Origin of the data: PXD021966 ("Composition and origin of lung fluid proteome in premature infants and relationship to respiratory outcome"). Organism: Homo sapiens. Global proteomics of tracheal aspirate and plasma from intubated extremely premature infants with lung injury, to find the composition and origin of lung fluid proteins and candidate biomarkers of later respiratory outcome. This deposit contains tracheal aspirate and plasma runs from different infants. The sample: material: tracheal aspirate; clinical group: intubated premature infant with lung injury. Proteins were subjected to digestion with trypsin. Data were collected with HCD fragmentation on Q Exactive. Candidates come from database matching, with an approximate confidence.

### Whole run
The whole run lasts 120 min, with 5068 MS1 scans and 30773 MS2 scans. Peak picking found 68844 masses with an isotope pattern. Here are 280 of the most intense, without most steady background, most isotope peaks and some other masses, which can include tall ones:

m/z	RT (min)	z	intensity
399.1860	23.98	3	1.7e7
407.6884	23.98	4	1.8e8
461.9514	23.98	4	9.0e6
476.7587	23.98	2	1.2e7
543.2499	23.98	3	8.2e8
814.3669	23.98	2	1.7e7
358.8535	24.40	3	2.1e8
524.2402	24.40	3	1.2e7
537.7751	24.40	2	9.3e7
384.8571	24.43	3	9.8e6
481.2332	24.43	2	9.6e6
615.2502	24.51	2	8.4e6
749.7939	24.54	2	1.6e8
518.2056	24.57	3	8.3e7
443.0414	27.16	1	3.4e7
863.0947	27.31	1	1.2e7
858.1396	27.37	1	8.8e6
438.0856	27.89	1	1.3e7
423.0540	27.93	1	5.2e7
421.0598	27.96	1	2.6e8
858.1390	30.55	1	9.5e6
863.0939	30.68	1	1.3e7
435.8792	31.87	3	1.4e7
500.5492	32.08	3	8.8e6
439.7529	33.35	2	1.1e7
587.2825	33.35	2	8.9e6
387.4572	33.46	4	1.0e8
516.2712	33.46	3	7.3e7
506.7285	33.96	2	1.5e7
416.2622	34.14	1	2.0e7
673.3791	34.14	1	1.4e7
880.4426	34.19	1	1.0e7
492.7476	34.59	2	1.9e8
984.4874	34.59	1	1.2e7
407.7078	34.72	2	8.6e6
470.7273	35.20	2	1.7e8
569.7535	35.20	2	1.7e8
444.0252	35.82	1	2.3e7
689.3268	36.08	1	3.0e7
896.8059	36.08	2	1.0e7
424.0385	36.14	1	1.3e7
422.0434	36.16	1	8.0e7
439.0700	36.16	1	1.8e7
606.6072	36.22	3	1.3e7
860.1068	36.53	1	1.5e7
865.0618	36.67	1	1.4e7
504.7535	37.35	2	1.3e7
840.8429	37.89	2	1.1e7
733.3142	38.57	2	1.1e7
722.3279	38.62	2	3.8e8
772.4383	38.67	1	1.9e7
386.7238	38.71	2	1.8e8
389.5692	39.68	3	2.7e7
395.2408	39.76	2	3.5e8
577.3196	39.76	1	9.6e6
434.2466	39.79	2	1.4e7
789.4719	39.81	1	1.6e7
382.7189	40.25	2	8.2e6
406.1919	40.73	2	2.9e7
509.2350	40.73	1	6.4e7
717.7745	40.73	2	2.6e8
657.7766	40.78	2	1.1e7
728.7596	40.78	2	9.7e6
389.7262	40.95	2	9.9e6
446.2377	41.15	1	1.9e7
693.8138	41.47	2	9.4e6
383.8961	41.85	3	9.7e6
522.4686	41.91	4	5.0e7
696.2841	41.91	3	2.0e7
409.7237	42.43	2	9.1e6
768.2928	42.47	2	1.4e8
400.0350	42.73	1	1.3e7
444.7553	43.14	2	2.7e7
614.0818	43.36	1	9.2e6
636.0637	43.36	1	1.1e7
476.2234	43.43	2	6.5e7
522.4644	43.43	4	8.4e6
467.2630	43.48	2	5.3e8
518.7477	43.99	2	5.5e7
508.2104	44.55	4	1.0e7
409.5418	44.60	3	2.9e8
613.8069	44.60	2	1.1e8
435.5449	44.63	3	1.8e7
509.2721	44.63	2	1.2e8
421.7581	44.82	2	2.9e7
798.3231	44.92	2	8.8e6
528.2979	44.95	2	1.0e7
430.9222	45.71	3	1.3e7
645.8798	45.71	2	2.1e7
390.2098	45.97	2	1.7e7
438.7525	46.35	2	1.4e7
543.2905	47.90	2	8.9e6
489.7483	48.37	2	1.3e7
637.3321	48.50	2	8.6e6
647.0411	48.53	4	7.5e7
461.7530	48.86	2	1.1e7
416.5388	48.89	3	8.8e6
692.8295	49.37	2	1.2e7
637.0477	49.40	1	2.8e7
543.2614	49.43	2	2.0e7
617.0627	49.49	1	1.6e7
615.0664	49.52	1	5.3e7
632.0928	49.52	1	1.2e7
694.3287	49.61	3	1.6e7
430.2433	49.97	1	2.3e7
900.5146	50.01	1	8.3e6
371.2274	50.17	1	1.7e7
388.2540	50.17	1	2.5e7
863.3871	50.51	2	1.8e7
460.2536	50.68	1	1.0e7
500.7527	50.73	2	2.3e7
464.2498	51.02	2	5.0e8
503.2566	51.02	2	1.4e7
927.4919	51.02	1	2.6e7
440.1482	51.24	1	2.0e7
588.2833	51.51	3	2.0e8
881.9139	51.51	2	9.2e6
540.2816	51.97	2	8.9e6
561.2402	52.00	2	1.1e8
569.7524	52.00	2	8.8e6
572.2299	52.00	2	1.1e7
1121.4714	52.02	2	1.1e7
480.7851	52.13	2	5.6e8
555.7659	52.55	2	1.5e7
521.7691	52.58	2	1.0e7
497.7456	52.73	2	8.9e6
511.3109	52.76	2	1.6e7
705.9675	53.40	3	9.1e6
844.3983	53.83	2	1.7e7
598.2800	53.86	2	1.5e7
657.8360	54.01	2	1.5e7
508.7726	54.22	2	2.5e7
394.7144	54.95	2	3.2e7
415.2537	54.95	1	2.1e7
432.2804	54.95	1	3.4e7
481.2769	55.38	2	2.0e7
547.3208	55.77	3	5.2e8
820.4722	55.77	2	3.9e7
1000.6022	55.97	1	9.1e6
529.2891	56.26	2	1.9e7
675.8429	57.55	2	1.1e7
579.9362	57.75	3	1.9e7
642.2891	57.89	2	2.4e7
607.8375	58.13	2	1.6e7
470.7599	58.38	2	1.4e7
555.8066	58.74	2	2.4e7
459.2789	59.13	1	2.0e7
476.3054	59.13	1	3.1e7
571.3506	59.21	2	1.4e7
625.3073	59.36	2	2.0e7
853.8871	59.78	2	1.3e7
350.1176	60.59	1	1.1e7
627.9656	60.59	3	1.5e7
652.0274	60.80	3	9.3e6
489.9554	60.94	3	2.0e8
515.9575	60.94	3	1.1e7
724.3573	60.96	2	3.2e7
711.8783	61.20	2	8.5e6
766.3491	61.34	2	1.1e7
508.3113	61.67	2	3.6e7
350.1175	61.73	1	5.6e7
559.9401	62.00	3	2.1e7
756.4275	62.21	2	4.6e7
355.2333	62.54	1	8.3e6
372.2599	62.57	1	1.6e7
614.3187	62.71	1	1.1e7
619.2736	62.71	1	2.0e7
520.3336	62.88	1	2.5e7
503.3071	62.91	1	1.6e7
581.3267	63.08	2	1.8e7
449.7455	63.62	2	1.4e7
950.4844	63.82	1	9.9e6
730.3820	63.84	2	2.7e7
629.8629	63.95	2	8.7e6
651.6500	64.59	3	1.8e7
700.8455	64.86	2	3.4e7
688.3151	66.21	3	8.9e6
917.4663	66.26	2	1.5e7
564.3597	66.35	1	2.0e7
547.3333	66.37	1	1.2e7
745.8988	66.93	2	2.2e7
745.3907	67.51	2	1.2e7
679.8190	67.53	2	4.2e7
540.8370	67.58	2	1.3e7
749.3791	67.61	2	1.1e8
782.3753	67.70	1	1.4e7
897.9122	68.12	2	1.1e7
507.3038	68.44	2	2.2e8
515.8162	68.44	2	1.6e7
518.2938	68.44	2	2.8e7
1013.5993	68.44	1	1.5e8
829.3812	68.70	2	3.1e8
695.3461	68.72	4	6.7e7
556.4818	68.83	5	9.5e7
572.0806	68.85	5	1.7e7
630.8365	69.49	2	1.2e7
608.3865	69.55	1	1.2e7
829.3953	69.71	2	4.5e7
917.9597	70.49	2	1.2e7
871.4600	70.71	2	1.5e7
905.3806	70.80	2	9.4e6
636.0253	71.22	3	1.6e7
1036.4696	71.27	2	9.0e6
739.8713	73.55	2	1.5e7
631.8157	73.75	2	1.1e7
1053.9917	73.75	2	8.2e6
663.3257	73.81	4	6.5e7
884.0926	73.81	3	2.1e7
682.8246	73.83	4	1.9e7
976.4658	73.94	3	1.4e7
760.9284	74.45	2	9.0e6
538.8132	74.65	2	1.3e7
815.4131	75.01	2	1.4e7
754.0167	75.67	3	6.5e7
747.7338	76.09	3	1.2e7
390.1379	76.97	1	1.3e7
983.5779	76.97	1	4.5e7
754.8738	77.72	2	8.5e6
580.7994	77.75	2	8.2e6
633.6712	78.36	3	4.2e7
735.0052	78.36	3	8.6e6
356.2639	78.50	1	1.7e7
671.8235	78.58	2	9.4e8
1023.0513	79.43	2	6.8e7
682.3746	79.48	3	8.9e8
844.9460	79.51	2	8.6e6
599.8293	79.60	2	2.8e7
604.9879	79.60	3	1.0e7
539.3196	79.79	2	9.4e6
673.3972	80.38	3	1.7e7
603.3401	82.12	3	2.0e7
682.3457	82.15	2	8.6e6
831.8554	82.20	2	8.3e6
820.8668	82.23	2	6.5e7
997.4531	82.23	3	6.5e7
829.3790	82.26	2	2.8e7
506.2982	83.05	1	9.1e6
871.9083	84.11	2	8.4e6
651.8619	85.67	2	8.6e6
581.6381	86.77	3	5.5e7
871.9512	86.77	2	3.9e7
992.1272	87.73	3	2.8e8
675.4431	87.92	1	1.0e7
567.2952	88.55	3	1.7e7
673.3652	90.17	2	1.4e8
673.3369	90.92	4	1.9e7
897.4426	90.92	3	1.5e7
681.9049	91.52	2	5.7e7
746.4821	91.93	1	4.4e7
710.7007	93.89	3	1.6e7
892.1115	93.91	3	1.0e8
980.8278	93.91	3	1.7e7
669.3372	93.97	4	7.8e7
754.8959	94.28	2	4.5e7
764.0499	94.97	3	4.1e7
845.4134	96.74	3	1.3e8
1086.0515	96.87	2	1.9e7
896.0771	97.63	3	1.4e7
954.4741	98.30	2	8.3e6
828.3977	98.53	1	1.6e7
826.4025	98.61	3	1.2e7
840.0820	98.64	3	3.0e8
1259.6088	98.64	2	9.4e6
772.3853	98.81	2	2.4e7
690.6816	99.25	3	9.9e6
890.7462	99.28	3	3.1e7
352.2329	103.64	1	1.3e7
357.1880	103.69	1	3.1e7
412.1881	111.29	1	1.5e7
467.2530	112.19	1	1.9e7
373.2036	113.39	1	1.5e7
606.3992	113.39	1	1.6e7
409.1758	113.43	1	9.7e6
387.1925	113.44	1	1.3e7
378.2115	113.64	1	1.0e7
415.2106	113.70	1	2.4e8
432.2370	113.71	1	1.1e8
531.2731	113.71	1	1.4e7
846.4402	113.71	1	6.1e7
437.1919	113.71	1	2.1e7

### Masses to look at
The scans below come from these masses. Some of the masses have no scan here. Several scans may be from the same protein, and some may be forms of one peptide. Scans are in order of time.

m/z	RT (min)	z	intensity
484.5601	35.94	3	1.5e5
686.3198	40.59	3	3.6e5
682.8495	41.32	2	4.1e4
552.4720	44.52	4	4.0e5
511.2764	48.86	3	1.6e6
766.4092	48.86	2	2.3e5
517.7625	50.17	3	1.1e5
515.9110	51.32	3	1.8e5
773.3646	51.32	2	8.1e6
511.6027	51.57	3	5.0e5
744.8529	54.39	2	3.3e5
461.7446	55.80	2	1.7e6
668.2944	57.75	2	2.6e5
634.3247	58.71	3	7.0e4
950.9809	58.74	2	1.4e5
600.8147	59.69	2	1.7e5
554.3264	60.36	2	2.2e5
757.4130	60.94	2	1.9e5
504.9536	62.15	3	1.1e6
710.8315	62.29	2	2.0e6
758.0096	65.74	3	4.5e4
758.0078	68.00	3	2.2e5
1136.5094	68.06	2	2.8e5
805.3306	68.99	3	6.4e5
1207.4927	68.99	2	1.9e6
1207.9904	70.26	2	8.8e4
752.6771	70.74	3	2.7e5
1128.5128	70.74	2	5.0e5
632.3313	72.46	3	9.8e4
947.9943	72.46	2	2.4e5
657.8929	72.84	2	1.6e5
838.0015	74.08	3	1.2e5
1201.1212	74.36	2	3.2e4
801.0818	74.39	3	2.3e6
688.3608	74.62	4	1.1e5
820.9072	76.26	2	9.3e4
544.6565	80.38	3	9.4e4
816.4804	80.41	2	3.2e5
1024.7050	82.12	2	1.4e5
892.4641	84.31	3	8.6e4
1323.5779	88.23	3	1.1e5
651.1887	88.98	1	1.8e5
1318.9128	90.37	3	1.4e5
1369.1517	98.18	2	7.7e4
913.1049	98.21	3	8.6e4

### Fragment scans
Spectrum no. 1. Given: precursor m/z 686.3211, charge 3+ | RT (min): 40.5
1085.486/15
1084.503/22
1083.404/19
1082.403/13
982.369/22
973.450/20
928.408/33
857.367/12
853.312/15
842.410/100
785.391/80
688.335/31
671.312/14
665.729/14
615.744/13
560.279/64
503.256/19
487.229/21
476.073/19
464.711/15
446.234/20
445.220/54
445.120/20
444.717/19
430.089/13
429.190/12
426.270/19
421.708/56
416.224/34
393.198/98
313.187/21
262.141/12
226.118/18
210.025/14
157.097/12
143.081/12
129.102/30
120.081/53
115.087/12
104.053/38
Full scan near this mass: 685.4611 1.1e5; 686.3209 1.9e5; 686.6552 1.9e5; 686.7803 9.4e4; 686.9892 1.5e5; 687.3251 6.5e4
Plausible peptides:
1. GVP(ox)GNTGAAGSAGAMGPQGSP(ox)GAR 30%
Peak assignments: imm. M (104.053), int. AA-CO (115.087), a2 (129.102), int. AA (143.081), b2 (157.097), int. PQ (226.118), y8 2+ (393.198), y4 (416.224), y9 2+ (421.708), y10 2+ (487.229), y5 (503.256), y6 (560.279), y7-NH3 (671.312), y7 (688.335), y8 (785.391), y9 (842.410), y10 (973.450), b14 (1084.503)

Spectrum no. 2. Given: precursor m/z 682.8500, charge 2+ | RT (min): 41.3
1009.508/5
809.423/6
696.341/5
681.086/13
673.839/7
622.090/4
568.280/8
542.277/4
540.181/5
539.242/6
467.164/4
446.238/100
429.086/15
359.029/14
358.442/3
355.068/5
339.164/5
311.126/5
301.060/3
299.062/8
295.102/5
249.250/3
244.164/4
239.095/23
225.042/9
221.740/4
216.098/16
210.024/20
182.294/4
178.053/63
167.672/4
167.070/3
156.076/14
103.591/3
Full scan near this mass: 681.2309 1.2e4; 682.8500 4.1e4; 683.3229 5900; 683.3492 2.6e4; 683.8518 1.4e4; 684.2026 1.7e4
Plausible peptides:
1. QQVEALQGQVQH 90%
Peak assignments: y1 (156.076), b3-NH3 (339.164), b5-NH3 (539.242), y5 (568.280), p-H2O 2+ (673.839), y6 (696.341), y7 (809.423), y9 (1009.508)

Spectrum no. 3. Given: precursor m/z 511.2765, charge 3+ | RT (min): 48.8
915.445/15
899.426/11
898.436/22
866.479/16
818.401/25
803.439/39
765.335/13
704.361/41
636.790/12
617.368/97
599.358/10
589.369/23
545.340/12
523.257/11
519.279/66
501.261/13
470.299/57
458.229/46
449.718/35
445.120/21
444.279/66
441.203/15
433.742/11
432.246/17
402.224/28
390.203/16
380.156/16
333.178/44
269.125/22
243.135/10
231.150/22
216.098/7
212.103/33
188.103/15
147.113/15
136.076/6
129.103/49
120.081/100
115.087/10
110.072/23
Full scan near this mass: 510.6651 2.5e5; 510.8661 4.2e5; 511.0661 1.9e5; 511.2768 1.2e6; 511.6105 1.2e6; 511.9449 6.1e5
Plausible peptides:
1. KVELFPNGQSVGEK 99%
Peak assignments: imm. F (120.081), y1-H2O (129.103), y1 (147.113), int. QS-CO (188.103), int. PN (212.103), int. QS (216.098), int. EL (243.135), int. PNG (269.125), y3 (333.178), int. ELF (390.203), y4 (432.246), y9-NH3 2+ (449.718), y9 2+ (458.229), b4 (470.299), y5-H2O (501.261), y5 (519.279), y10-NH3 2+ (523.257), a5 (589.369), b5-H2O (599.358), b5 (617.368), y7 (704.361), y8 (818.401), y9-NH3 (898.436), y9 (915.445)

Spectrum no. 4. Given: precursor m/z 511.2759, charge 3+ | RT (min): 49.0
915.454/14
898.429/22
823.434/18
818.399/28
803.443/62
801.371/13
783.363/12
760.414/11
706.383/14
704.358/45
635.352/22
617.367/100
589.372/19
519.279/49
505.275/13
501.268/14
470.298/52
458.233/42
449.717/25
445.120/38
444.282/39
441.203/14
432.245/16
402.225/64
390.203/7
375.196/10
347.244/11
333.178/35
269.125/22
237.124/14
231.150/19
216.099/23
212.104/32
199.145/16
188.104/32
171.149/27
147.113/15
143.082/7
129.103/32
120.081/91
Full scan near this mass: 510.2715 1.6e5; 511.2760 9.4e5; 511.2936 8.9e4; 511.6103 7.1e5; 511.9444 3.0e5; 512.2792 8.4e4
The same precursor as scan 3 and at about the same time. Shared peaks include that scan's y1, y3, y4, y5, y7, y8, y9 and y9 2+.
Plausible peptides:
1. KVELFPNGQSVGEK 99%
Peak assignments: imm. F (120.081), y1-H2O (129.103), y1 (147.113), int. QS-CO (188.104), int. PN (212.104), int. QS (216.099), int. PNG (269.125), y3 (333.178), int. ELF (390.203), y4 (432.245), y9-NH3 2+ (449.717), y9 2+ (458.233), b4 (470.298), y5-H2O (501.268), p-H2O 3+ (505.275), y5 (519.279), a5 (589.372), b5 (617.367), y7 (704.358), y8-NH3 (801.371), y8 (818.399), y9-NH3 (898.429), y9 (915.454)

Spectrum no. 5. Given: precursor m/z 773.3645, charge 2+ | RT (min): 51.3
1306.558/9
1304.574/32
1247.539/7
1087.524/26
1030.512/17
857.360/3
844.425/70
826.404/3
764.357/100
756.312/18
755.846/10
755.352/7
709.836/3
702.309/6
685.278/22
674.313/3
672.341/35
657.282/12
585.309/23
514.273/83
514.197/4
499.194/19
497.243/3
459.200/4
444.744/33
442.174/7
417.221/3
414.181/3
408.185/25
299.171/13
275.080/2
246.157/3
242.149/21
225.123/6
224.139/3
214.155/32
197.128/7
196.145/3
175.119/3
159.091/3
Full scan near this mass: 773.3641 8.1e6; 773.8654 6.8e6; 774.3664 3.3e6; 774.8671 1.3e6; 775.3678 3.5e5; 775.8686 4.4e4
Plausible peptides:
1. QLGC(cam)GWATSAPGNAR 99%
Peak assignments: imm. W (159.091), y1 (175.119), a2 (214.155), b2-H2O (224.139), b2-NH3 (225.123), b2 (242.149), y2 (246.157), int. GC(cam)G (275.080), b3 (299.171), y4 (417.221), b4-NH3 (442.174), b4 (459.200), y5-NH3 (497.243), b5-NH3 (499.194), y5 (514.273), y6 (585.309), y7 (672.341), b6-NH3 (685.278), b6 (702.309), b7-NH3 (756.312), p-H2O 2+ (764.357), y9-H2O (826.404), y9 (844.425), b8-NH3 (857.360), y10 (1030.512), y11 (1087.524), y13 (1304.574)

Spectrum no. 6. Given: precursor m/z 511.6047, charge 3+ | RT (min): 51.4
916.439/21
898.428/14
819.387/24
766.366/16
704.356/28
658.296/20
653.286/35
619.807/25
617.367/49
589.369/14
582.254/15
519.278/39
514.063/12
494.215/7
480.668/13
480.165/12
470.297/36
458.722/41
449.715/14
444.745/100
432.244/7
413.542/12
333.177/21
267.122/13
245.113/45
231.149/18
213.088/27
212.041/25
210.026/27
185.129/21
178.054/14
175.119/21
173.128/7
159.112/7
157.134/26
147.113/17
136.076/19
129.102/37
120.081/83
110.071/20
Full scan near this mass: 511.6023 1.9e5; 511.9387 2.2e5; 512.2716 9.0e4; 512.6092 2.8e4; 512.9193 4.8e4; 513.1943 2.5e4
Relative to scan 3, this peptide measures about 0.98 Da heavier. The peaks in common include that scan's b4, b5, y1, y3, y4, y5 and y7. Shifted by that mass, divided by the ion's charge: scan 3's y8 to 819.387, y9 to 916.439, y9 2+ to 458.722.
Plausible peptides:
1. KVELFPN(deam)GQSVGEK 99%
Peak assignments: imm. F (120.081), y1-H2O (129.102), y1 (147.113), y3 (333.177), y4 (432.244), y9-H2O 2+ (449.715), y9 2+ (458.722), b4 (470.297), y5 (519.278), a5 (589.369), b5 (617.367), y7 (704.356), y8 (819.387), y9-H2O (898.428), y9 (916.439)

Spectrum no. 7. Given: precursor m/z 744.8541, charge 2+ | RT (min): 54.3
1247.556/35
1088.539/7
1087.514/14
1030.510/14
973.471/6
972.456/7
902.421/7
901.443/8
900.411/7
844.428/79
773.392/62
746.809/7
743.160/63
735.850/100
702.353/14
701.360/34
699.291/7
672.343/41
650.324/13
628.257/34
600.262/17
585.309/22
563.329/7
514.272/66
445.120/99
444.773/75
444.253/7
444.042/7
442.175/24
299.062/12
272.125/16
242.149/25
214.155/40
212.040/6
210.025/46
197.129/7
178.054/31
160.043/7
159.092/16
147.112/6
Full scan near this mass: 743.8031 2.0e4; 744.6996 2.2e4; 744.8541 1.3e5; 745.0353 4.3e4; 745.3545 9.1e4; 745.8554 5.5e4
Against scan 5, the neutral mass is about 57.02 Da lighter. The peaks in common include scan 5's b2, y5, y6, y7, y9, y10 and y11. Shifted by that mass: scan 5's y13 to 1247.556.
Plausible peptides:
1. QLGCGWATSAPGNAR 99%
Peak assignments: imm. W (159.092), a2 (214.155), b2 (242.149), b5-NH3 (442.175), y5 (514.272), y6 (585.309), b6-NH3 (628.257), y7 (672.343), b7-NH3 (699.291), p-H2O 2+ (735.850), y8 (773.392), y9 (844.428), y10 (1030.510), y11 (1087.514), y13 (1247.556)

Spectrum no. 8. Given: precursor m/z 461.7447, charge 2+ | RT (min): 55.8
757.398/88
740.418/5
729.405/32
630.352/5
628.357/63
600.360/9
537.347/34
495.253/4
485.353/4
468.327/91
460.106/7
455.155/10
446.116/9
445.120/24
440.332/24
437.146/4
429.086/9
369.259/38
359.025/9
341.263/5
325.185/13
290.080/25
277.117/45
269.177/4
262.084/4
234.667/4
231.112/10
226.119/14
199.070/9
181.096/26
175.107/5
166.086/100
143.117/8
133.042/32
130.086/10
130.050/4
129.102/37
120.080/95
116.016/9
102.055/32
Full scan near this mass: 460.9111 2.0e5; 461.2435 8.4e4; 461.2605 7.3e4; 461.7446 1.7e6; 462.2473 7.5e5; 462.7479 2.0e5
Plausible peptides:
1. RLVVC(cam)EF 85%
Peak assignments: imm. E (102.055), imm. F (120.080), imm. C(cam) (133.042), y1 (166.086), b4 2+ (234.667), int. C(cam)E-CO (262.084), y2-H2O (277.117), int. C(cam)E (290.080), a3 (341.263), b3 (369.259), y3-H2O (437.146), a4 (440.332), y3 (455.155), b4 (468.327), a5 (600.360), b5 (628.357), a6 (729.405), b6 (757.398)

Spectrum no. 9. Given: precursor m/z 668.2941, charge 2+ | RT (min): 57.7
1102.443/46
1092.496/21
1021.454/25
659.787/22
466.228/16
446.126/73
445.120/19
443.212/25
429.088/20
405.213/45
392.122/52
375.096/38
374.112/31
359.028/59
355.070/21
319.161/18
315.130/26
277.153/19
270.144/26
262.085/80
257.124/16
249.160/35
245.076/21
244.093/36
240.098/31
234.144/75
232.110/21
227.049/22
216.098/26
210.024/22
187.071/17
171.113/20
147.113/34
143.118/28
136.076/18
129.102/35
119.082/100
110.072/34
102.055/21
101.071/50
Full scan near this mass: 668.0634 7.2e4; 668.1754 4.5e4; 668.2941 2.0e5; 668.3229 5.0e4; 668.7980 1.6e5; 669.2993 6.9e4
Plausible peptides:
1. NEAAFLSMTDSK with a sodium ion in place of a proton (+21.982 Da) (unlocalised) 25%
Peak assignments: imm. E (102.055), y1-H2O (129.102), y1 (147.113), a2 (216.098), y2 (234.144), b2 (244.093), b3 (315.130), p-NH3 2+ (659.787), y9 (1021.454), y10 (1092.496), b10 (1102.443)

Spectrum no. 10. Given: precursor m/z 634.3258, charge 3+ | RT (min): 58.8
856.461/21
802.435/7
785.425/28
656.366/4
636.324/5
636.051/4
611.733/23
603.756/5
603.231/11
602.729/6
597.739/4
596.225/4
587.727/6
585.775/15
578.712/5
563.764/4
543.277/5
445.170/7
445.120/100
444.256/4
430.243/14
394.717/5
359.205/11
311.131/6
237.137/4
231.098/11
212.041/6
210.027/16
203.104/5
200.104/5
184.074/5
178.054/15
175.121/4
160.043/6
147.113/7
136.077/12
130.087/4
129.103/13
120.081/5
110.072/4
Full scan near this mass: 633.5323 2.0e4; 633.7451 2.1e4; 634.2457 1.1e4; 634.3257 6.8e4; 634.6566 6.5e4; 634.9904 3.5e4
Plausible peptides:
1. TEAQLLC(cam)TQAGGQLASPR 90%
Peak assignments: y1 (175.121), a2 (203.104), b2 (231.098), y3 (359.205), y4 (430.243), b5 (543.277), b6 (656.366), y8 (785.425), y9 (856.461)

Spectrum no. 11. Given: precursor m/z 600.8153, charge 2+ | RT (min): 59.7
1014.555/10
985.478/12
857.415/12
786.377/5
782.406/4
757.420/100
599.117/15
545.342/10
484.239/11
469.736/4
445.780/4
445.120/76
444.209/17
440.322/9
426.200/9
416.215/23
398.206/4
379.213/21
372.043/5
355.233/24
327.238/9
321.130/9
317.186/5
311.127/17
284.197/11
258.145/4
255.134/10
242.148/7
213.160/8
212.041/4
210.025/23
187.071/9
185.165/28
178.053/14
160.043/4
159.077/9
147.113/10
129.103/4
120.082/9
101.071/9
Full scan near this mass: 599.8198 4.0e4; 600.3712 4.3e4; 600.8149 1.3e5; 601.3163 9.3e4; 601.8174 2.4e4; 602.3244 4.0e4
Plausible peptides:
1. GESGLPDVASLR 90%
Peak assignments: a2 (159.077), b2 (187.071), int. SGL (258.145), y7 2+ (379.213), a5 (416.215), b5-H2O (426.200), b5 (444.209), y5 (545.342), y7 (757.420), y10 (1014.555)

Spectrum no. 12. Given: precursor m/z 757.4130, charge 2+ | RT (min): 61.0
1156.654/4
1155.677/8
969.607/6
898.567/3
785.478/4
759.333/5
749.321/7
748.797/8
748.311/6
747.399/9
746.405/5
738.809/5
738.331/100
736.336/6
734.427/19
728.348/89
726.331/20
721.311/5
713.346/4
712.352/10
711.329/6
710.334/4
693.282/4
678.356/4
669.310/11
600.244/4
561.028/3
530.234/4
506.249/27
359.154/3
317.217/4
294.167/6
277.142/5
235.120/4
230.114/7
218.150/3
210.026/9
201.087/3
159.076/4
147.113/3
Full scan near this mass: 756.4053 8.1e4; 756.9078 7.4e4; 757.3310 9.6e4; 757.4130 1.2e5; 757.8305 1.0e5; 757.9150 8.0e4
Plausible peptides:
1. SAAEN(deam)AALQQLVVAK 90%
Peak assignments: y1 (147.113), b2 (159.076), y2 (218.150), b3 (230.114), y3 (317.217), b4 (359.154), b8-H2O (711.329), y7 (785.478), y8 (898.567), y9 (969.607), y11 (1155.677)

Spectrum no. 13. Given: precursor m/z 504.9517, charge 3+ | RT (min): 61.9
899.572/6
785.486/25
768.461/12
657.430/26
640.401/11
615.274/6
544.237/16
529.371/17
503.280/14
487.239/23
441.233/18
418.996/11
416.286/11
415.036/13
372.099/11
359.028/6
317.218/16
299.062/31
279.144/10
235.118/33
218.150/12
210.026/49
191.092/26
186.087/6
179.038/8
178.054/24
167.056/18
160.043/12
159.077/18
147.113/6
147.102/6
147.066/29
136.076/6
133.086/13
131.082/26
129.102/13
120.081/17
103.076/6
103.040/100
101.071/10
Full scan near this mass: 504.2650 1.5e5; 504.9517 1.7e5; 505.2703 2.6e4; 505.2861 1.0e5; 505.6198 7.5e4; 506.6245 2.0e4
Against scan 12, this peptide measures about 0.98 Da lighter. Recurring here: scan 12's b2, y1, y2, y3 and y7.
Plausible peptides:
1. SAAENAALQQLVVAK 99%
Peak assignments: imm. Q (101.071), y1-H2O (129.102), a2 (131.082), y1 (147.113), b2 (159.077), y2 (218.150), y3 (317.218), y4 (416.286), y5 (529.371), b6 (544.237), b7 (615.274), y6-NH3 (640.401), y6 (657.430), y7-NH3 (768.461), y7 (785.486)

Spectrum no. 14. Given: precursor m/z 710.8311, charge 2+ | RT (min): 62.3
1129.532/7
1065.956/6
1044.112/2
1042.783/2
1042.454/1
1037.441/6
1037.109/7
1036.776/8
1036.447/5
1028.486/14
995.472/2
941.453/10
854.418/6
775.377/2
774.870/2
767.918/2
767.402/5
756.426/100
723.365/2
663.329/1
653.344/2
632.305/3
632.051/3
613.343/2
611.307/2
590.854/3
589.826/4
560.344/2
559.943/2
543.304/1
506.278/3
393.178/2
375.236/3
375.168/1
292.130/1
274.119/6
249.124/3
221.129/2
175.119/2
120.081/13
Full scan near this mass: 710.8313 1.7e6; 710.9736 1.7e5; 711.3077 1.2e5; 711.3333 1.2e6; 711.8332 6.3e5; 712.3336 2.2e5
Plausible peptides:
1. GSFTSSSNFMSIR 99%
Peak assignments: imm. F (120.081), y1 (175.119), b3-H2O (274.119), b3 (292.130), b4-H2O (375.168), y3 (375.236), b4 (393.178), y4 (506.278), y5 (653.344), y7 (854.418), y8 (941.453), y9 (1028.486), y10 (1129.532)

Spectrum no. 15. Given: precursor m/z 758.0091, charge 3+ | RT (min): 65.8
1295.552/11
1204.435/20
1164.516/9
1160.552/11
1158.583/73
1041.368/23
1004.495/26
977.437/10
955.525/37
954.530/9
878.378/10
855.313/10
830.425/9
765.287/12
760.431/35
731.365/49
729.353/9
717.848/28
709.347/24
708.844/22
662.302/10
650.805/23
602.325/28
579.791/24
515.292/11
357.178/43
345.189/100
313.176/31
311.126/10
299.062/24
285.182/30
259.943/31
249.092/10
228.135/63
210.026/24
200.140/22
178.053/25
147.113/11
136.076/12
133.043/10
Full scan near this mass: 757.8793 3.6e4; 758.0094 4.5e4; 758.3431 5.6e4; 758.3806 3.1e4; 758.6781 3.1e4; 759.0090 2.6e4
Plausible peptides:
1. TM(ox)PSAC(cam)TLVMC(cam)SSVESGLP(ox)GR 70%
Peak assignments: imm. C(cam) (133.043), b2 (249.092), y3 (345.189), y7-H2O 2+ (357.178), y5 (515.292), y6 (602.325), y7 (731.365), b7 (765.287), y8 (830.425), b8 (878.378), b9 (977.437), y10 (1004.495), y11 (1164.516), y12 (1295.552)

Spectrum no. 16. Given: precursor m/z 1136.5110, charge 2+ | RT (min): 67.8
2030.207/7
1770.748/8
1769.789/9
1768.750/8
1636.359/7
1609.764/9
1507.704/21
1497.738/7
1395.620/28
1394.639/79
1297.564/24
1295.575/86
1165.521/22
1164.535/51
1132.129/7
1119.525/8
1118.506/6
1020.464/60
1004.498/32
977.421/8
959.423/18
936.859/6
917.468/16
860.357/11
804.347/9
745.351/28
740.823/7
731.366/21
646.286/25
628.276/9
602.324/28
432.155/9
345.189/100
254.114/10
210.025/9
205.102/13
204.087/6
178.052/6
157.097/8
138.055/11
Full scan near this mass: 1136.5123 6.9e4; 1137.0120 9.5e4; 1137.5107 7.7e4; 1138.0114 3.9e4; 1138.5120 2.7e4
Plausible peptides:
1. TMP(ox)SAC(cam)TLVMC(cam)SSVESGLP(ox)GR 60%
2. TM(ox)PSAC(cam)TLVMC(cam)SSVESGLP(ox)GR 10%
Same sequence; the site is what is uncertain.
Peak assignments for the leading candidate: a2 (205.102), y3 (345.189), int. P(ox)SAC(cam) (432.155), y6 (602.324), int. P(ox)SAC(cam)TL (646.286), y7 (731.366), y14-H2O 2+ (745.351), b8-H2O (860.357), y9 (917.468), b9-H2O (959.423), y10 (1004.498), y19 2+ (1020.464), y11 (1164.535), y12 (1295.575), y13 (1394.639), y14 (1507.704)

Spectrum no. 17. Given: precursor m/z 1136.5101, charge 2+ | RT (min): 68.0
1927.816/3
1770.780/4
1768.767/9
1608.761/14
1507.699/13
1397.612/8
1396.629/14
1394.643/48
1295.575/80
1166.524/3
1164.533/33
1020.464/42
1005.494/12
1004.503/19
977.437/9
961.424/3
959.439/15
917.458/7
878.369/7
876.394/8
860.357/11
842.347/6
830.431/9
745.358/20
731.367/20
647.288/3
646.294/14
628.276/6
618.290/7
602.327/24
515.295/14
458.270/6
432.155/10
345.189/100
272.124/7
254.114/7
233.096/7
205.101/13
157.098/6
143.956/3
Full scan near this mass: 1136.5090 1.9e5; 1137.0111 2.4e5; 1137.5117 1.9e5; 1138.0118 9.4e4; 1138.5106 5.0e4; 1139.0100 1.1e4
Plausible peptides:
1. TM(ox)PSAC(cam)TLVMC(cam)SSVESGLP(ox)GR 60%
2. TMP(ox)SAC(cam)TLVMC(cam)SSVESGLP(ox)GR 35%
Same sequence; the site is what is uncertain.
Peak assignments for the leading candidate: y3 (345.189), y4 (458.270), y5 (515.295), y6 (602.327), y7 (731.367), y14-H2O 2+ (745.358), y8 (830.431), b8-H2O (860.357), y16-NH3 2+ (876.394), b8 (878.369), y9 (917.458), b9-H2O (959.439), b9 (977.437), y10 (1004.503), y11 (1164.533), y12 (1295.575), y13 (1394.643), y14 (1507.699), y15 (1608.761), b18 (1927.816)

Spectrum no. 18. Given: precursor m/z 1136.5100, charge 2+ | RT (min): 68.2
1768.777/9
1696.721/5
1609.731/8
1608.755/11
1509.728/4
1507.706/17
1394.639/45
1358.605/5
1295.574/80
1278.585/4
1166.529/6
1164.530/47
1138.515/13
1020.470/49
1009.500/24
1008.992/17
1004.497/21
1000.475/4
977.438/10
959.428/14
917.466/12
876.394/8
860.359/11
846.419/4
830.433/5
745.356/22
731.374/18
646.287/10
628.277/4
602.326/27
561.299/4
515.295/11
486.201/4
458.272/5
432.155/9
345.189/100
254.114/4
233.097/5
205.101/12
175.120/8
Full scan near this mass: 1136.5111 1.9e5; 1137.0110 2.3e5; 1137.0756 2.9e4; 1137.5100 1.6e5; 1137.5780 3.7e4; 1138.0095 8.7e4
Plausible peptides:
1. TM(ox)PSAC(cam)TLVMC(cam)SSVESGLP(ox)GR 90%
2. TMP(ox)SAC(cam)TLVMC(cam)SSVESGLP(ox)GR 10%
Same sequence; the site is what is uncertain.
Peak assignments for the leading candidate: y1 (175.120), y3 (345.189), y4 (458.272), b5-H2O (486.201), y5 (515.295), y6 (602.326), y7 (731.374), y14-H2O 2+ (745.356), y8 (830.433), b8-H2O (860.359), y16-NH3 2+ (876.394), y9 (917.466), b9-H2O (959.428), b9 (977.438), y10 (1004.497), y11 (1164.530), y12 (1295.574), y13 (1394.639), y14 (1507.706), y15 (1608.755), y16 (1768.777)

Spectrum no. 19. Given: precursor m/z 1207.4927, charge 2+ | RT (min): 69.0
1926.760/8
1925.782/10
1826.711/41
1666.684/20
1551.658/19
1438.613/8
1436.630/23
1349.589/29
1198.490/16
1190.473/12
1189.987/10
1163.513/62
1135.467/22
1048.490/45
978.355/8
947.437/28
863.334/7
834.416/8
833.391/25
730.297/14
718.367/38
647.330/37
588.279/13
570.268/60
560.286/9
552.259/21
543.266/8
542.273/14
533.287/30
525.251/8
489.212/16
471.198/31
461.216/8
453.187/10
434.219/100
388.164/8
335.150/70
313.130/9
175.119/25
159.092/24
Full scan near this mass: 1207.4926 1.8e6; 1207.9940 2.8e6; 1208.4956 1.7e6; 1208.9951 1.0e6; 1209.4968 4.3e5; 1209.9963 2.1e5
Plausible peptides:
1. GSWGTVC(cam)DDSWDTNDANVVC(cam)R 99%
Peak assignments: imm. W (159.092), y1 (175.119), b3-H2O (313.130), y2 (335.150), b4 (388.164), y3 (434.219), a5 (461.216), b5-H2O (471.198), b5 (489.212), y4 (533.287), a6 (560.286), b6-H2O (570.268), b6 (588.279), y5 (647.330), y6 (718.367), b7-H2O (730.297), y7 (833.391), b8 (863.334), y8 (947.437), b9 (978.355), y9 (1048.490), y19 2+ (1135.467), y10 (1163.513), p-H2O 2+ (1198.490), y11 (1349.589), y12 (1436.630), y13 (1551.658), y14 (1666.684), y15 (1826.711), y16 (1925.782)

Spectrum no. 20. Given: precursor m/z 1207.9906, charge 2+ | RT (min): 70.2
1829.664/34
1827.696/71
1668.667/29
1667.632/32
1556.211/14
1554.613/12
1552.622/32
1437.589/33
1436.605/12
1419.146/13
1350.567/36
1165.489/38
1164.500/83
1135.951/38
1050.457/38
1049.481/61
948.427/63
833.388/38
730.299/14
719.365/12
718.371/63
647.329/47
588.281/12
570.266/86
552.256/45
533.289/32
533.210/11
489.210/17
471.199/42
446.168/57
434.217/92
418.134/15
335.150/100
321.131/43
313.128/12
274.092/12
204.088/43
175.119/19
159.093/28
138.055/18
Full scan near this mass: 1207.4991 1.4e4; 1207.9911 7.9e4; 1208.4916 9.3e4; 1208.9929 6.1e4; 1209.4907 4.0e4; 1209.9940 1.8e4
Compared with scan 19, the neutral mass is about 1.00 Da heavier. Recurring here: scan 19's b6, y1, y2, y3, y4, y5, y6 and y7. Shifted by that mass: scan 19's y8 to 948.427, y9 to 1049.481, y10 to 1164.500, y11 to 1350.567, y13 to 1552.622.
Plausible peptides:
1. GSWGTVC(cam)DDSWDTN(deam)DANVVC(cam)R 99%
Peak assignments: imm. W (159.093), y1 (175.119), b3-H2O (313.128), y2 (335.150), y3 (434.217), b5-H2O (471.199), b5 (489.210), y4 (533.289), b6-H2O (570.266), b6 (588.281), y5 (647.329), y6 (718.371), b7-H2O (730.299), y7 (833.388), y8 (948.427), y9 (1049.481), y19 2+ (1135.951), y10 (1164.500), y11 (1350.567), y12 (1437.589), y13 (1552.622), y14 (1667.632), y15 (1827.696)

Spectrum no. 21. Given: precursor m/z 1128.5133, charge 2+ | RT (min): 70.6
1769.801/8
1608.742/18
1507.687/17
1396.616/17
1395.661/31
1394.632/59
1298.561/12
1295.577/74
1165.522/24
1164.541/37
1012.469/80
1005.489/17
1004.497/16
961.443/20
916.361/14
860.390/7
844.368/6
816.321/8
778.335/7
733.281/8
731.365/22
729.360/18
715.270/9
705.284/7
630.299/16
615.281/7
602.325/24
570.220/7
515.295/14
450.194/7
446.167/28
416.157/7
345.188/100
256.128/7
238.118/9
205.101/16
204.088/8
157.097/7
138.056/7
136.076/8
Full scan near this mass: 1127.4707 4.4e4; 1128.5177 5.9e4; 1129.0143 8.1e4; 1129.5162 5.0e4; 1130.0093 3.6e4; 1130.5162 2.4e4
Relative to scan 18, this peptide measures about 15.99 Da lighter. The peaks in common include scan 18's y5, y6, y7, y10, y11, y12, y13 and y15. Shifted by that mass: that scan's b9 to 961.443.
Plausible peptides:
1. TMPSAC(cam)TLVMC(cam)SSVESGLP(ox)GR 99%
Peak assignments: a2 (205.101), int. PSA-H2O (238.118), int. PSA (256.128), y3 (345.188), int. PSAC(cam) (416.157), y5 (515.295), y6 (602.325), y7 (731.365), b8-H2O (844.368), b9 (961.443), y10 (1004.497), y19 2+ (1012.469), y11 (1164.541), y12 (1295.577), y13 (1394.632), y15 (1608.742)

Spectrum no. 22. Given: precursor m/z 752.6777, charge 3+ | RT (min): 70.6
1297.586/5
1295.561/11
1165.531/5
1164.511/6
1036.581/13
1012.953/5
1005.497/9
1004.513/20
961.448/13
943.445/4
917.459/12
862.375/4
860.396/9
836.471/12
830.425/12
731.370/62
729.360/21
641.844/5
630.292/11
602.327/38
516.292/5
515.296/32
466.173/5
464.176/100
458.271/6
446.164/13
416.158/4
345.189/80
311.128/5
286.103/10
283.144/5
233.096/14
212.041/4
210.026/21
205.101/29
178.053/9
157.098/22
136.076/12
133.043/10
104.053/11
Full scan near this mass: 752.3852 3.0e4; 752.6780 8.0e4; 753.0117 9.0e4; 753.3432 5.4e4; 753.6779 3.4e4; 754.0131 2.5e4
Same neutral mass as scan 21, in a different charge state and at about the same time. The peaks in common include that scan's b9, y3, y5, y6, y7, y10 and y12.
Plausible peptides:
1. TMPSAC(cam)TLVMC(cam)SSVESGLP(ox)GR 70%
Peak assignments: imm. M (104.053), imm. C(cam) (133.043), a2 (205.101), b2 (233.096), y3 (345.189), int. PSAC(cam) (416.158), y4 (458.271), y5 (515.296), y6 (602.327), int. PSAC(cam)TL (630.292), y7 (731.370), y8 (830.425), b8 (862.375), y9 (917.459), b9-H2O (943.445), b9 (961.448), y10 (1004.513), y11 (1164.511), y12 (1295.561)

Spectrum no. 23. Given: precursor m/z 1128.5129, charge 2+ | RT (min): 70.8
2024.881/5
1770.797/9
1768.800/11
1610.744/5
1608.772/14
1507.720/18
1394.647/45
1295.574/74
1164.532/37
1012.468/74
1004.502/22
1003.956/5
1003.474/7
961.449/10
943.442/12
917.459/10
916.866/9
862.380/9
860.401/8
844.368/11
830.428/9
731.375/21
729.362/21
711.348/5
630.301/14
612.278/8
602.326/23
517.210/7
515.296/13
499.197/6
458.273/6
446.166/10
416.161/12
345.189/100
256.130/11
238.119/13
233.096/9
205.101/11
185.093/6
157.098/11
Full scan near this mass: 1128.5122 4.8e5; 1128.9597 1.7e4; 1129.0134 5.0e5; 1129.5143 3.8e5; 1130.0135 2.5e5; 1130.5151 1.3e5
Same precursor as scan 21 and at about the same time. The peaks in common include that scan's y6, y7, y10, y11, y12, y13, y15 and y19 2+.
Plausible peptides:
1. TMPSAC(cam)TLVMC(cam)SSVESGLP(ox)GR 99%
Peak assignments: int. PS-CO (157.098), int. PS (185.093), a2 (205.101), b2 (233.096), int. PSA-H2O (238.119), int. PSA (256.130), y3 (345.189), int. PSAC(cam) (416.161), y4 (458.273), y5 (515.296), int. PSAC(cam)T (517.210), y6 (602.326), y7 (731.375), b8-H2O (844.368), b8 (862.380), b9-H2O (943.442), b9 (961.449), y19-NH3 2+ (1003.956), y10 (1004.502), y19 2+ (1012.468), y11 (1164.532), y12 (1295.574), y13 (1394.647), y14 (1507.720), y15 (1608.772), y16 (1768.800), b19 (2024.881)

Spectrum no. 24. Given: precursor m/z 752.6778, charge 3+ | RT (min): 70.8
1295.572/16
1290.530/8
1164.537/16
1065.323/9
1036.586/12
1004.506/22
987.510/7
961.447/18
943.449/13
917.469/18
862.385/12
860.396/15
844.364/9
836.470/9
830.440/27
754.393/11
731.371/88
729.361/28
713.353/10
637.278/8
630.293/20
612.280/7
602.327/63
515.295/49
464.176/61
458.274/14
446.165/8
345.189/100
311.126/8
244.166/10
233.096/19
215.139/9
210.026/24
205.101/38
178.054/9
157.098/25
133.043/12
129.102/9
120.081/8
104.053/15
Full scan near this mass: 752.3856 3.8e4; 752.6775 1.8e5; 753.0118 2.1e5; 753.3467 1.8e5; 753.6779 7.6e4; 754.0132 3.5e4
The same neutral mass as scan 23, at another charge and at about the same time. Shared peaks include that scan's y3, y4, y5, y6, y7, y10, y11 and y12.
Plausible peptides:
1. TMPSAC(cam)TLVMC(cam)SSVESGLP(ox)GR 70%
Peak assignments: imm. M (104.053), imm. C(cam) (133.043), a2 (205.101), int. TL (215.139), b2 (233.096), y3 (345.189), y4 (458.274), y5 (515.295), y6 (602.327), int. PSAC(cam)TL (630.293), y7-H2O (713.353), y7 (731.371), y8 (830.440), b8-H2O (844.364), b8 (862.385), y9 (917.469), b9-H2O (943.449), b9 (961.447), y10 (1004.506), y11 (1164.537), y12 (1295.572)

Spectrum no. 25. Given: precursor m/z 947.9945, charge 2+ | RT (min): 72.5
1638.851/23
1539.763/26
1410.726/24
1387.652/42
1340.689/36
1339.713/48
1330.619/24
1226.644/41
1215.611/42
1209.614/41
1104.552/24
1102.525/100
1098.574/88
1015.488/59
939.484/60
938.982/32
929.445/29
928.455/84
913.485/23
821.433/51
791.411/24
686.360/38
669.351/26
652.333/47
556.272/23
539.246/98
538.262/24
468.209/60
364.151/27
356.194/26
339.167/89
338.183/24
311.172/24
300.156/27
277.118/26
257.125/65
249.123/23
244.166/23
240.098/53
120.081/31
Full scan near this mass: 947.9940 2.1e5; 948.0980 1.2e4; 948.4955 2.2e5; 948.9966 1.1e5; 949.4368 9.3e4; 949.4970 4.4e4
Compared with scan 2, this peptide measures about 530.29 Da heavier. Moved by the same mass: that scan's y1 to 686.360 (y6 here), y5 to 1098.574 (y10 here), y6 to 1226.644 (y11 here), y7 to 1339.713 (y12 here), y9 to 1539.763 (y14 here).
Plausible peptides:
1. QQVEALQGQVQHLQAAF 99%
Peak assignments: imm. F (120.081), b2-NH3 (240.098), b2 (257.125), int. VEA (300.156), b3-H2O (338.183), b3-NH3 (339.167), b3 (356.194), b4-NH3 (468.209), b5-H2O (538.262), b5-NH3 (539.246), b5 (556.272), b6-NH3 (652.333), b6 (669.351), y6 (686.360), b15-NH3 2+ (821.433), y8 (913.485), p-H2O 2+ (938.982), p-NH3 2+ (939.484), y10 (1098.574), b11 (1209.614), y11 (1226.644), y12 (1339.713), y13 (1410.726), y14 (1539.763), y15 (1638.851)

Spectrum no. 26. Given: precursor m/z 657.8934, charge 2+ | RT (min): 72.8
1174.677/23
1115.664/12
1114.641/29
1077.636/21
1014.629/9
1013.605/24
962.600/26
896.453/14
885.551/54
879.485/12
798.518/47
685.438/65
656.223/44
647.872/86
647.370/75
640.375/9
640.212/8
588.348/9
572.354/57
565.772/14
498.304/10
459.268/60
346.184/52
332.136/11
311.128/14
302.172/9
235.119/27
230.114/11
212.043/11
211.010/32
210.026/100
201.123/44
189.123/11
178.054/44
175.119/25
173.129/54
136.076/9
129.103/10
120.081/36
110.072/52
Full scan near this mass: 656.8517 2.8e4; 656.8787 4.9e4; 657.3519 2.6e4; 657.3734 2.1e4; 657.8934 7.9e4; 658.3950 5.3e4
Plausible peptides:
1. SLTQSLLILGNR 99%
Peak assignments: a2 (173.129), y1 (175.119), b2 (201.123), int. TQ (230.114), b3 (302.172), y3 (346.184), y4 (459.268), y9-H2O 2+ (498.304), y5 (572.354), y6 (685.438), y7 (798.518), y8 (885.551), y9 (1013.605)

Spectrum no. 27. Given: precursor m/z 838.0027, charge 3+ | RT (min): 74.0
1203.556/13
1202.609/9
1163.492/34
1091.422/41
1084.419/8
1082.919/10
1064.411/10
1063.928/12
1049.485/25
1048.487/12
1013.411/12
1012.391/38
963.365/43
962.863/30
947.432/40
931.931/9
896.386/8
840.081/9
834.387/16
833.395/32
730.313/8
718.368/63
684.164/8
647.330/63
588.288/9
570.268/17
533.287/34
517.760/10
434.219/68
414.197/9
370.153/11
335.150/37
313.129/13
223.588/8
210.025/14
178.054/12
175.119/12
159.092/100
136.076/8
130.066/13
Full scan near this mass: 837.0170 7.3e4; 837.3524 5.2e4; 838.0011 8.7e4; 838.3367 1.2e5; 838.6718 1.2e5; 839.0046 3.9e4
Plausible peptides:
1. GSWGTVC(cam)DDYWDTNDANVVC(cam)R + a sodium ion in place of a proton (+21.982 Da) (site open) 90%
Peak assignments: imm. Y (136.076), imm. W (159.092), y1 (175.119), b3-H2O (313.129), y2 (335.150), b4-H2O (370.153), y3 (434.219), y4 (533.287), b6-H2O (570.268), y5 (647.330), y6 (718.368), y7 (833.395), y8 (947.432), y15 2+ (962.863), y15 2+ isotope (963.365), y16 2+ (1012.391), y9 (1048.487), y18-NH3 2+ (1082.919), y18 2+ (1091.422)

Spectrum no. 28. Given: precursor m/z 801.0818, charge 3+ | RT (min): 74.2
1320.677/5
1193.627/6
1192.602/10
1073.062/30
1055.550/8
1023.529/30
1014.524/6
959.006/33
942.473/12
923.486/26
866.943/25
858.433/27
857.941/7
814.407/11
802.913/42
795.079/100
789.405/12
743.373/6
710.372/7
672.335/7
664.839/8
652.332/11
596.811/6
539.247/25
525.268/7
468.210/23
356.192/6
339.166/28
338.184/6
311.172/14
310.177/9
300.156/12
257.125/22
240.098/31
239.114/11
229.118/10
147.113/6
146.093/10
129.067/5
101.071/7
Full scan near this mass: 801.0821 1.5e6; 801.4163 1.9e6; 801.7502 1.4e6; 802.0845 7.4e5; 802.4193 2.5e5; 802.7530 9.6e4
Against scan 25, the neutral mass is about 506.25 Da heavier. The peaks in common include scan 25's b2 and b3. Shifted by that mass: scan 25's y6 to 1192.602 (y10 here).
Plausible peptides:
1. QQVEALQGQVQHLQAAFSQYK 99%
Peak assignments: a1 (101.071), y1 (147.113), int. VE (229.118), b2-H2O (239.114), b2-NH3 (240.098), b2 (257.125), int. VEA (300.156), y2 (310.177), b3-H2O (338.184), b3-NH3 (339.166), b3 (356.192), b4-NH3 (468.210), y4 (525.268), b5-NH3 (539.247), y10 2+ (596.811), b6-NH3 (652.332), b12-H2O 2+ (664.839), y5 (672.335), y12 2+ (710.372), y6 (743.373), p-H2O 3+ (795.079), y14 2+ (802.913), y7 (814.407), y15-H2O 2+ (857.941), y15-NH3 2+ (858.433), y15 2+ (866.943), y16 2+ (923.486), y8 (942.473), y17 2+ (959.006), y18-H2O 2+ (1014.524), y18 2+ (1023.529), y9 (1055.550), y19 2+ (1073.062), y10 (1192.602), y11 (1320.677)

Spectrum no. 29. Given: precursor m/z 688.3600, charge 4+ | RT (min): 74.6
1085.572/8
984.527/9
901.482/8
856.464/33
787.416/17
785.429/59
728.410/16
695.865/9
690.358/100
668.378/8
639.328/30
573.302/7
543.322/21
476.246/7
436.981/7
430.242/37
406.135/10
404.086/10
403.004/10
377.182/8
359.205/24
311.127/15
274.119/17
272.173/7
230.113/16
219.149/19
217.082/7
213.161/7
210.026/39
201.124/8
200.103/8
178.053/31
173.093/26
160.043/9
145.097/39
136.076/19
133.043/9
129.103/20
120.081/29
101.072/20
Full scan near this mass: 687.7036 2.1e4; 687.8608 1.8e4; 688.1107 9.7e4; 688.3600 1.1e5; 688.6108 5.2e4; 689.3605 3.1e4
Plausible peptides:
1. TAGFVKPFTEAQLLC(cam)TQAGGQLASPR with an M+2 precursor 99%
Peak assignments: imm. Q (101.072), imm. F (120.081), imm. C(cam) (133.043), a2 (145.097), b2 (173.093), int. AQ (200.103), b3 (230.113), y2 (272.173), y3 (359.205), b4 (377.182), y4 (430.242), b5 (476.246), y5 (543.322), b12 2+ (639.328), b13 2+ (695.865), y7 (728.410), y8 (785.429), y9 (856.464), y10 (984.527), y11 (1085.572)

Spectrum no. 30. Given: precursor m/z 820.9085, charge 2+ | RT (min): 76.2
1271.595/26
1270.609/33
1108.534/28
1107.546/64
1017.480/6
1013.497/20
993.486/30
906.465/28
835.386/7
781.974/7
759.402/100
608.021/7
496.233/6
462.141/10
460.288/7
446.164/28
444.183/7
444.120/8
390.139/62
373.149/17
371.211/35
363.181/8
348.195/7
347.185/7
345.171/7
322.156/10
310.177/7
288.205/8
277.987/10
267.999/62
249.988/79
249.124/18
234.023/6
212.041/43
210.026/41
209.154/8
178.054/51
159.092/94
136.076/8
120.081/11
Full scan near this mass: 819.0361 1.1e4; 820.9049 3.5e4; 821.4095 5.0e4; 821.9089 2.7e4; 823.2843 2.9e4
Plausible peptides:
1. LAWYNSFPSDATLR 99%
Peak assignments: imm. F (120.081), imm. Y (136.076), imm. W (159.092), y2 (288.205), b3 (371.211), y4 (460.288), y7 (759.402), y8 (906.465), y9 (993.486), y10 (1107.546), y11 (1270.609)

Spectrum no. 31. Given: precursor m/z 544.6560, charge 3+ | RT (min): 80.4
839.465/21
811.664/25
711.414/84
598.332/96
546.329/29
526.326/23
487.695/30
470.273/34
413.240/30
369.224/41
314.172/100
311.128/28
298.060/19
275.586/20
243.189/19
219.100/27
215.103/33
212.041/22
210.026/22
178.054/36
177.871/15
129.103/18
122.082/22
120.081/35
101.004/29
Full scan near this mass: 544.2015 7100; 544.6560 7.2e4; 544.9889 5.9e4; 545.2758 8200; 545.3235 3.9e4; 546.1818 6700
Plausible peptides:
1. VDVVLGPIQLQTPPR 99%
Peak assignments: b2 (215.103), b3 (314.172), y3 (369.224), b4 (413.240), y4 (470.273), b5 (526.326), y5 (598.332), y6 (711.414), y7 (839.465)

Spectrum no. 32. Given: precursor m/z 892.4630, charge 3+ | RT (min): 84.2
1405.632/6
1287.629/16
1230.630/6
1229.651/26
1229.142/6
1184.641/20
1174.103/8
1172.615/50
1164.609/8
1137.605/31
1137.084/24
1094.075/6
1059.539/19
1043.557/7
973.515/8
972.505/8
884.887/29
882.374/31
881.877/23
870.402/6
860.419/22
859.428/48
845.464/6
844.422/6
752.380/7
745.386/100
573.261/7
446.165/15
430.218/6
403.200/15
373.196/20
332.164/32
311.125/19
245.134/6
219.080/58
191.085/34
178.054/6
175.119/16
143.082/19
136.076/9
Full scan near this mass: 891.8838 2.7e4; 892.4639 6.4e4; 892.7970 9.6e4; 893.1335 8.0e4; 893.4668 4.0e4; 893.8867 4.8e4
Plausible peptides:
1. SMIASTAITVHYLDLSLNPSGEVTR 90%
Peak assignments: imm. Y (136.076), y1 (175.119), a2 (191.085), b2 (219.080), int. MI (245.134), b3 (332.164), y7 2+ (373.196), b4 (403.200), y8 2+ (430.218), y7 (745.386), b14 2+ (752.380), y8 (859.428), y9 (972.505), y9 isotope (973.515), y10 (1059.539), y21 2+ (1137.084), y11 (1172.615), y23 2+ (1229.142)

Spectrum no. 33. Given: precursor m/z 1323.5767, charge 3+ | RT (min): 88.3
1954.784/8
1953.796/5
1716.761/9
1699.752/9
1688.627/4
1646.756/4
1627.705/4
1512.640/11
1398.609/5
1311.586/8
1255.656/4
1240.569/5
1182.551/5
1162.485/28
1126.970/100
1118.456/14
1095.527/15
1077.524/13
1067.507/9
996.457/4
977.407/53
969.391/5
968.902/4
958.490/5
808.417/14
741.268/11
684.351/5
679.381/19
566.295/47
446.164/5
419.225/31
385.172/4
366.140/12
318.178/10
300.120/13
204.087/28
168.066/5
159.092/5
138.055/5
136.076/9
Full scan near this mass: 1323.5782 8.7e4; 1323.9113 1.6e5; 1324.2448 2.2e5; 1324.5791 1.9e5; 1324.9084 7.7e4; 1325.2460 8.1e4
Plausible peptides:
1. FTYPTGESLVYSNWAP(ox)GEPNDDGGSEDC(cam)VEIFTNGK 40%
Peak assignments: imm. Y (136.076), imm. W (159.092), int. P(ox)GE (300.120), y3 (318.178), int. PTGE (385.172), y4 (419.225), y5 (566.295), y6 (679.381), y7 (808.417), y18-NH3 2+ (968.902), y18 2+ (977.407), b9 (996.457), y9 (1067.507), b10-H2O (1077.524), b10 (1095.527), y21-NH3 2+ (1118.456), y21 2+ (1126.970), y22 2+ (1162.485), y10 (1182.551), b11-H2O (1240.569), y11 (1311.586), y12 (1398.609), y14 (1512.640), y15 (1627.705), b15-NH3 (1699.752), b15 (1716.761), y18 (1953.796), y18 isotope (1954.784)

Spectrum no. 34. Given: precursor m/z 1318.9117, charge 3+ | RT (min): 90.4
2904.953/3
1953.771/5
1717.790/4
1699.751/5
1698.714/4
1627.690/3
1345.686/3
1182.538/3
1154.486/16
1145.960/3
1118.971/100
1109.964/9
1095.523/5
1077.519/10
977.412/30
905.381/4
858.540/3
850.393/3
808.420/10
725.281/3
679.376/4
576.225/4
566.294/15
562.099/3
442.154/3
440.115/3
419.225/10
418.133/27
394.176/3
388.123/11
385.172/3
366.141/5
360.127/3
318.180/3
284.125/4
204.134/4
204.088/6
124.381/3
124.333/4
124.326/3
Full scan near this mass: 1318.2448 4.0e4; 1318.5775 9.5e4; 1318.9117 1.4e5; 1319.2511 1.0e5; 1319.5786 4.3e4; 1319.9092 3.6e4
Plausible peptides:
1. FTYPTGESLVYSNWAPGEPNDDGGSEDC(cam)VEIFTNGK with an M+2 precursor 55%
2. FTYPTGESLVYSN(deam)WAPGEPNDDGGSEDC(cam)VEIFTNGK with an M+1 precursor 35%
A deamidated peptide is hard to tell from a heavier isotope of the unmodified one.
Peak assignments for the leading candidate: y2 (204.134), int. PGE (284.125), y3 (318.180), int. PTGE (385.172), b3-H2O (394.176), y4 (419.225), int. PNDD (442.154), y5 (566.294), y6 (679.376), y7 (808.420), y18 2+ (977.412), b10-H2O (1077.519), y21-H2O 2+ (1109.964), y21 2+ (1118.971), y22 2+ (1154.486), y10 (1182.538), y15 (1627.690), b15-NH3 (1699.751)

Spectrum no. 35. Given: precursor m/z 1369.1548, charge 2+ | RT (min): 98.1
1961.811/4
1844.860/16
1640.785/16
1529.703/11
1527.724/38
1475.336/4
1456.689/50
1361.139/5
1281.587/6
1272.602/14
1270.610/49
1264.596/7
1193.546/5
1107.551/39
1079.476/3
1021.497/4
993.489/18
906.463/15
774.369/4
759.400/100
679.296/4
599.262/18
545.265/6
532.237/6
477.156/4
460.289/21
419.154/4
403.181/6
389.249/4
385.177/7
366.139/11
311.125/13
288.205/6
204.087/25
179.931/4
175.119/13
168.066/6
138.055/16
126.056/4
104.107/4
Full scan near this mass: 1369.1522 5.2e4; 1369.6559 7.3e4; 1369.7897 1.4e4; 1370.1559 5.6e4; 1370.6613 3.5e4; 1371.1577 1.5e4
Against scan 30, the neutral mass is about 1096.49 Da heavier. Shared peaks include that scan's y2, y4, y7, y8, y9, y10 and y11.
Plausible peptides:
1. SDISFQNTGFLAWYNSFPSDATLR 99%
Peak assignments: y1 (175.119), y2 (288.205), b4-H2O (385.177), y3 (389.249), b4 (403.181), y4 (460.289), b5-H2O (532.237), y7 (759.400), y8 (906.463), y9 (993.489), y18-H2O 2+ (1021.497), b10-H2O (1079.476), y10 (1107.551), b11-NH3 (1193.546), b12-NH3 (1264.596), y11 (1270.610), b12 (1281.587), y12 (1456.689), y13 (1527.724), y14 (1640.785), y16 (1844.860)

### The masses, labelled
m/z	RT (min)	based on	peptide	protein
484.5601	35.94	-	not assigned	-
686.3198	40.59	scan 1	GVP(ox)GNTGAAGSAGAMGPQGSP(ox)GAR (only a guess)	SFTPD, if the peptide is right
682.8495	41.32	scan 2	QQVEALQGQVQH	SFTPD
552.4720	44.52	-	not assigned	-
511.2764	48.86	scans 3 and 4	KVELFPNGQSVGEK	SFTPD
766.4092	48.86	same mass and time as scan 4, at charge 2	KVELFPNGQSVGEK	SFTPD
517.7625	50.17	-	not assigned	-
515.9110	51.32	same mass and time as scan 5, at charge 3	QLGC(cam)GWATSAPGNAR	DMBT1
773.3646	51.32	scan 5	QLGC(cam)GWATSAPGNAR	DMBT1
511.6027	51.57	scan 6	KVELFPN(deam)GQSVGEK	SFTPD
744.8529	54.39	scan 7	QLGCGWATSAPGNAR	DMBT1
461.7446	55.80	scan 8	RLVVC(cam)EF	SFTPD
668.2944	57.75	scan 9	NEAAFLSMTDSK + a sodium ion in place of a proton (+21.982 Da) (site open) (only a guess)	SFTPD, if the peptide is right
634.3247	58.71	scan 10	TEAQLLC(cam)TQAGGQLASPR	SFTPD
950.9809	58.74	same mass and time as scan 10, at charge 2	TEAQLLC(cam)TQAGGQLASPR	SFTPD
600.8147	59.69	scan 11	GESGLPDVASLR	SFTPD
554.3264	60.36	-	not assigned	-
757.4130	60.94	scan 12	SAAEN(deam)AALQQLVVAK	SFTPD
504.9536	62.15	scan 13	SAAENAALQQLVVAK	SFTPD
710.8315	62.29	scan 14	GSFTSSSNFMSIR	DMBT1
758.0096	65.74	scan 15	TM(ox)PSAC(cam)TLVMC(cam)SSVESGLP(ox)GR (uncertain)	SFTPD, if the peptide is right
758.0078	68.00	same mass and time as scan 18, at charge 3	TM(ox)PSAC(cam)TLVMC(cam)SSVESGLP(ox)GR (site uncertain)	SFTPD
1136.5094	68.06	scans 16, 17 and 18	TM(ox)PSAC(cam)TLVMC(cam)SSVESGLP(ox)GR (site uncertain)	SFTPD
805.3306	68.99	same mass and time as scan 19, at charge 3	GSWGTVC(cam)DDSWDTNDANVVC(cam)R	DMBT1
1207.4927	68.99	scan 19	GSWGTVC(cam)DDSWDTNDANVVC(cam)R	DMBT1
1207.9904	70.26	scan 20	GSWGTVC(cam)DDSWDTN(deam)DANVVC(cam)R	DMBT1
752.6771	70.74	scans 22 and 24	TMPSAC(cam)TLVMC(cam)SSVESGLP(ox)GR (uncertain)	SFTPD, if the peptide is right
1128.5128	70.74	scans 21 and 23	TMPSAC(cam)TLVMC(cam)SSVESGLP(ox)GR	SFTPD
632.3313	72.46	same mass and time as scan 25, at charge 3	QQVEALQGQVQHLQAAF	SFTPD
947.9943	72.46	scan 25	QQVEALQGQVQHLQAAF	SFTPD
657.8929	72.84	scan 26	SLTQSLLILGNR	ST6GALNAC1
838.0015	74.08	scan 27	GSWGTVC(cam)DDYWDTNDANVVC(cam)R and a sodium ion in place of a proton (+21.982 Da), position not fixed by the fragments	DMBT1
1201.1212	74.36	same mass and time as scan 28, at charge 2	QQVEALQGQVQHLQAAFSQYK	SFTPD
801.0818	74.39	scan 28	QQVEALQGQVQHLQAAFSQYK	SFTPD
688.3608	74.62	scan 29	TAGFVKPFTEAQLLC(cam)TQAGGQLASPR with an M+2 precursor	SFTPD
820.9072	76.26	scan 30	LAWYNSFPSDATLR	DMBT1
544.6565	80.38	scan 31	VDVVLGPIQLQTPPR	DMBT1
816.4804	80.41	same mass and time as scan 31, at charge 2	VDVVLGPIQLQTPPR	DMBT1
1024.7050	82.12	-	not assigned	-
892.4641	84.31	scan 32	SMIASTAITVHYLDLSLNPSGEVTR	ALCAM
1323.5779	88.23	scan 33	FTYPTGESLVYSNWAP(ox)GEPNDDGGSEDC(cam)VEIFTNGK (only a guess)	SFTPD, if the peptide is right
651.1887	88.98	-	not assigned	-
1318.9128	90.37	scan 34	FTYPTGESLVYSNWAPGEPNDDGGSEDC(cam)VEIFTNGK with an M+2 precursor (uncertain)	SFTPD
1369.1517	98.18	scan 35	SDISFQNTGFLAWYNSFPSDATLR	DMBT1
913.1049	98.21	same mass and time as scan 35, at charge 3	SDISFQNTGFLAWYNSFPSDATLR	DMBT1

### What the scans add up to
- Scans 2, 3, 4, 6, 8, 10, 11, 12, 13, 17, 18, 21, 23, 25, 28, 29 and 34: 11 peptides of Pulmonary surfactant-associated protein D (SFTPD, P35247). These scans cover residues 30-50, 217-263, 267-307, 324-359 and 369-375 of its 375 residues. Scans 1, 9, 15, 16, 22, 24 and 33 may belong here too.
- Scans 5, 7, 14, 19, 20, 27, 30, 31 and 35: 7 peptides of Scavenger receptor cysteine-rich domain-containing protein DMBT1 (DMBT1, Q9UGM3). These scans cover residues 121-141, 253-273, 403-417, 1861-1884, 2086-2098 and 2393-2407 of its 2413 residues.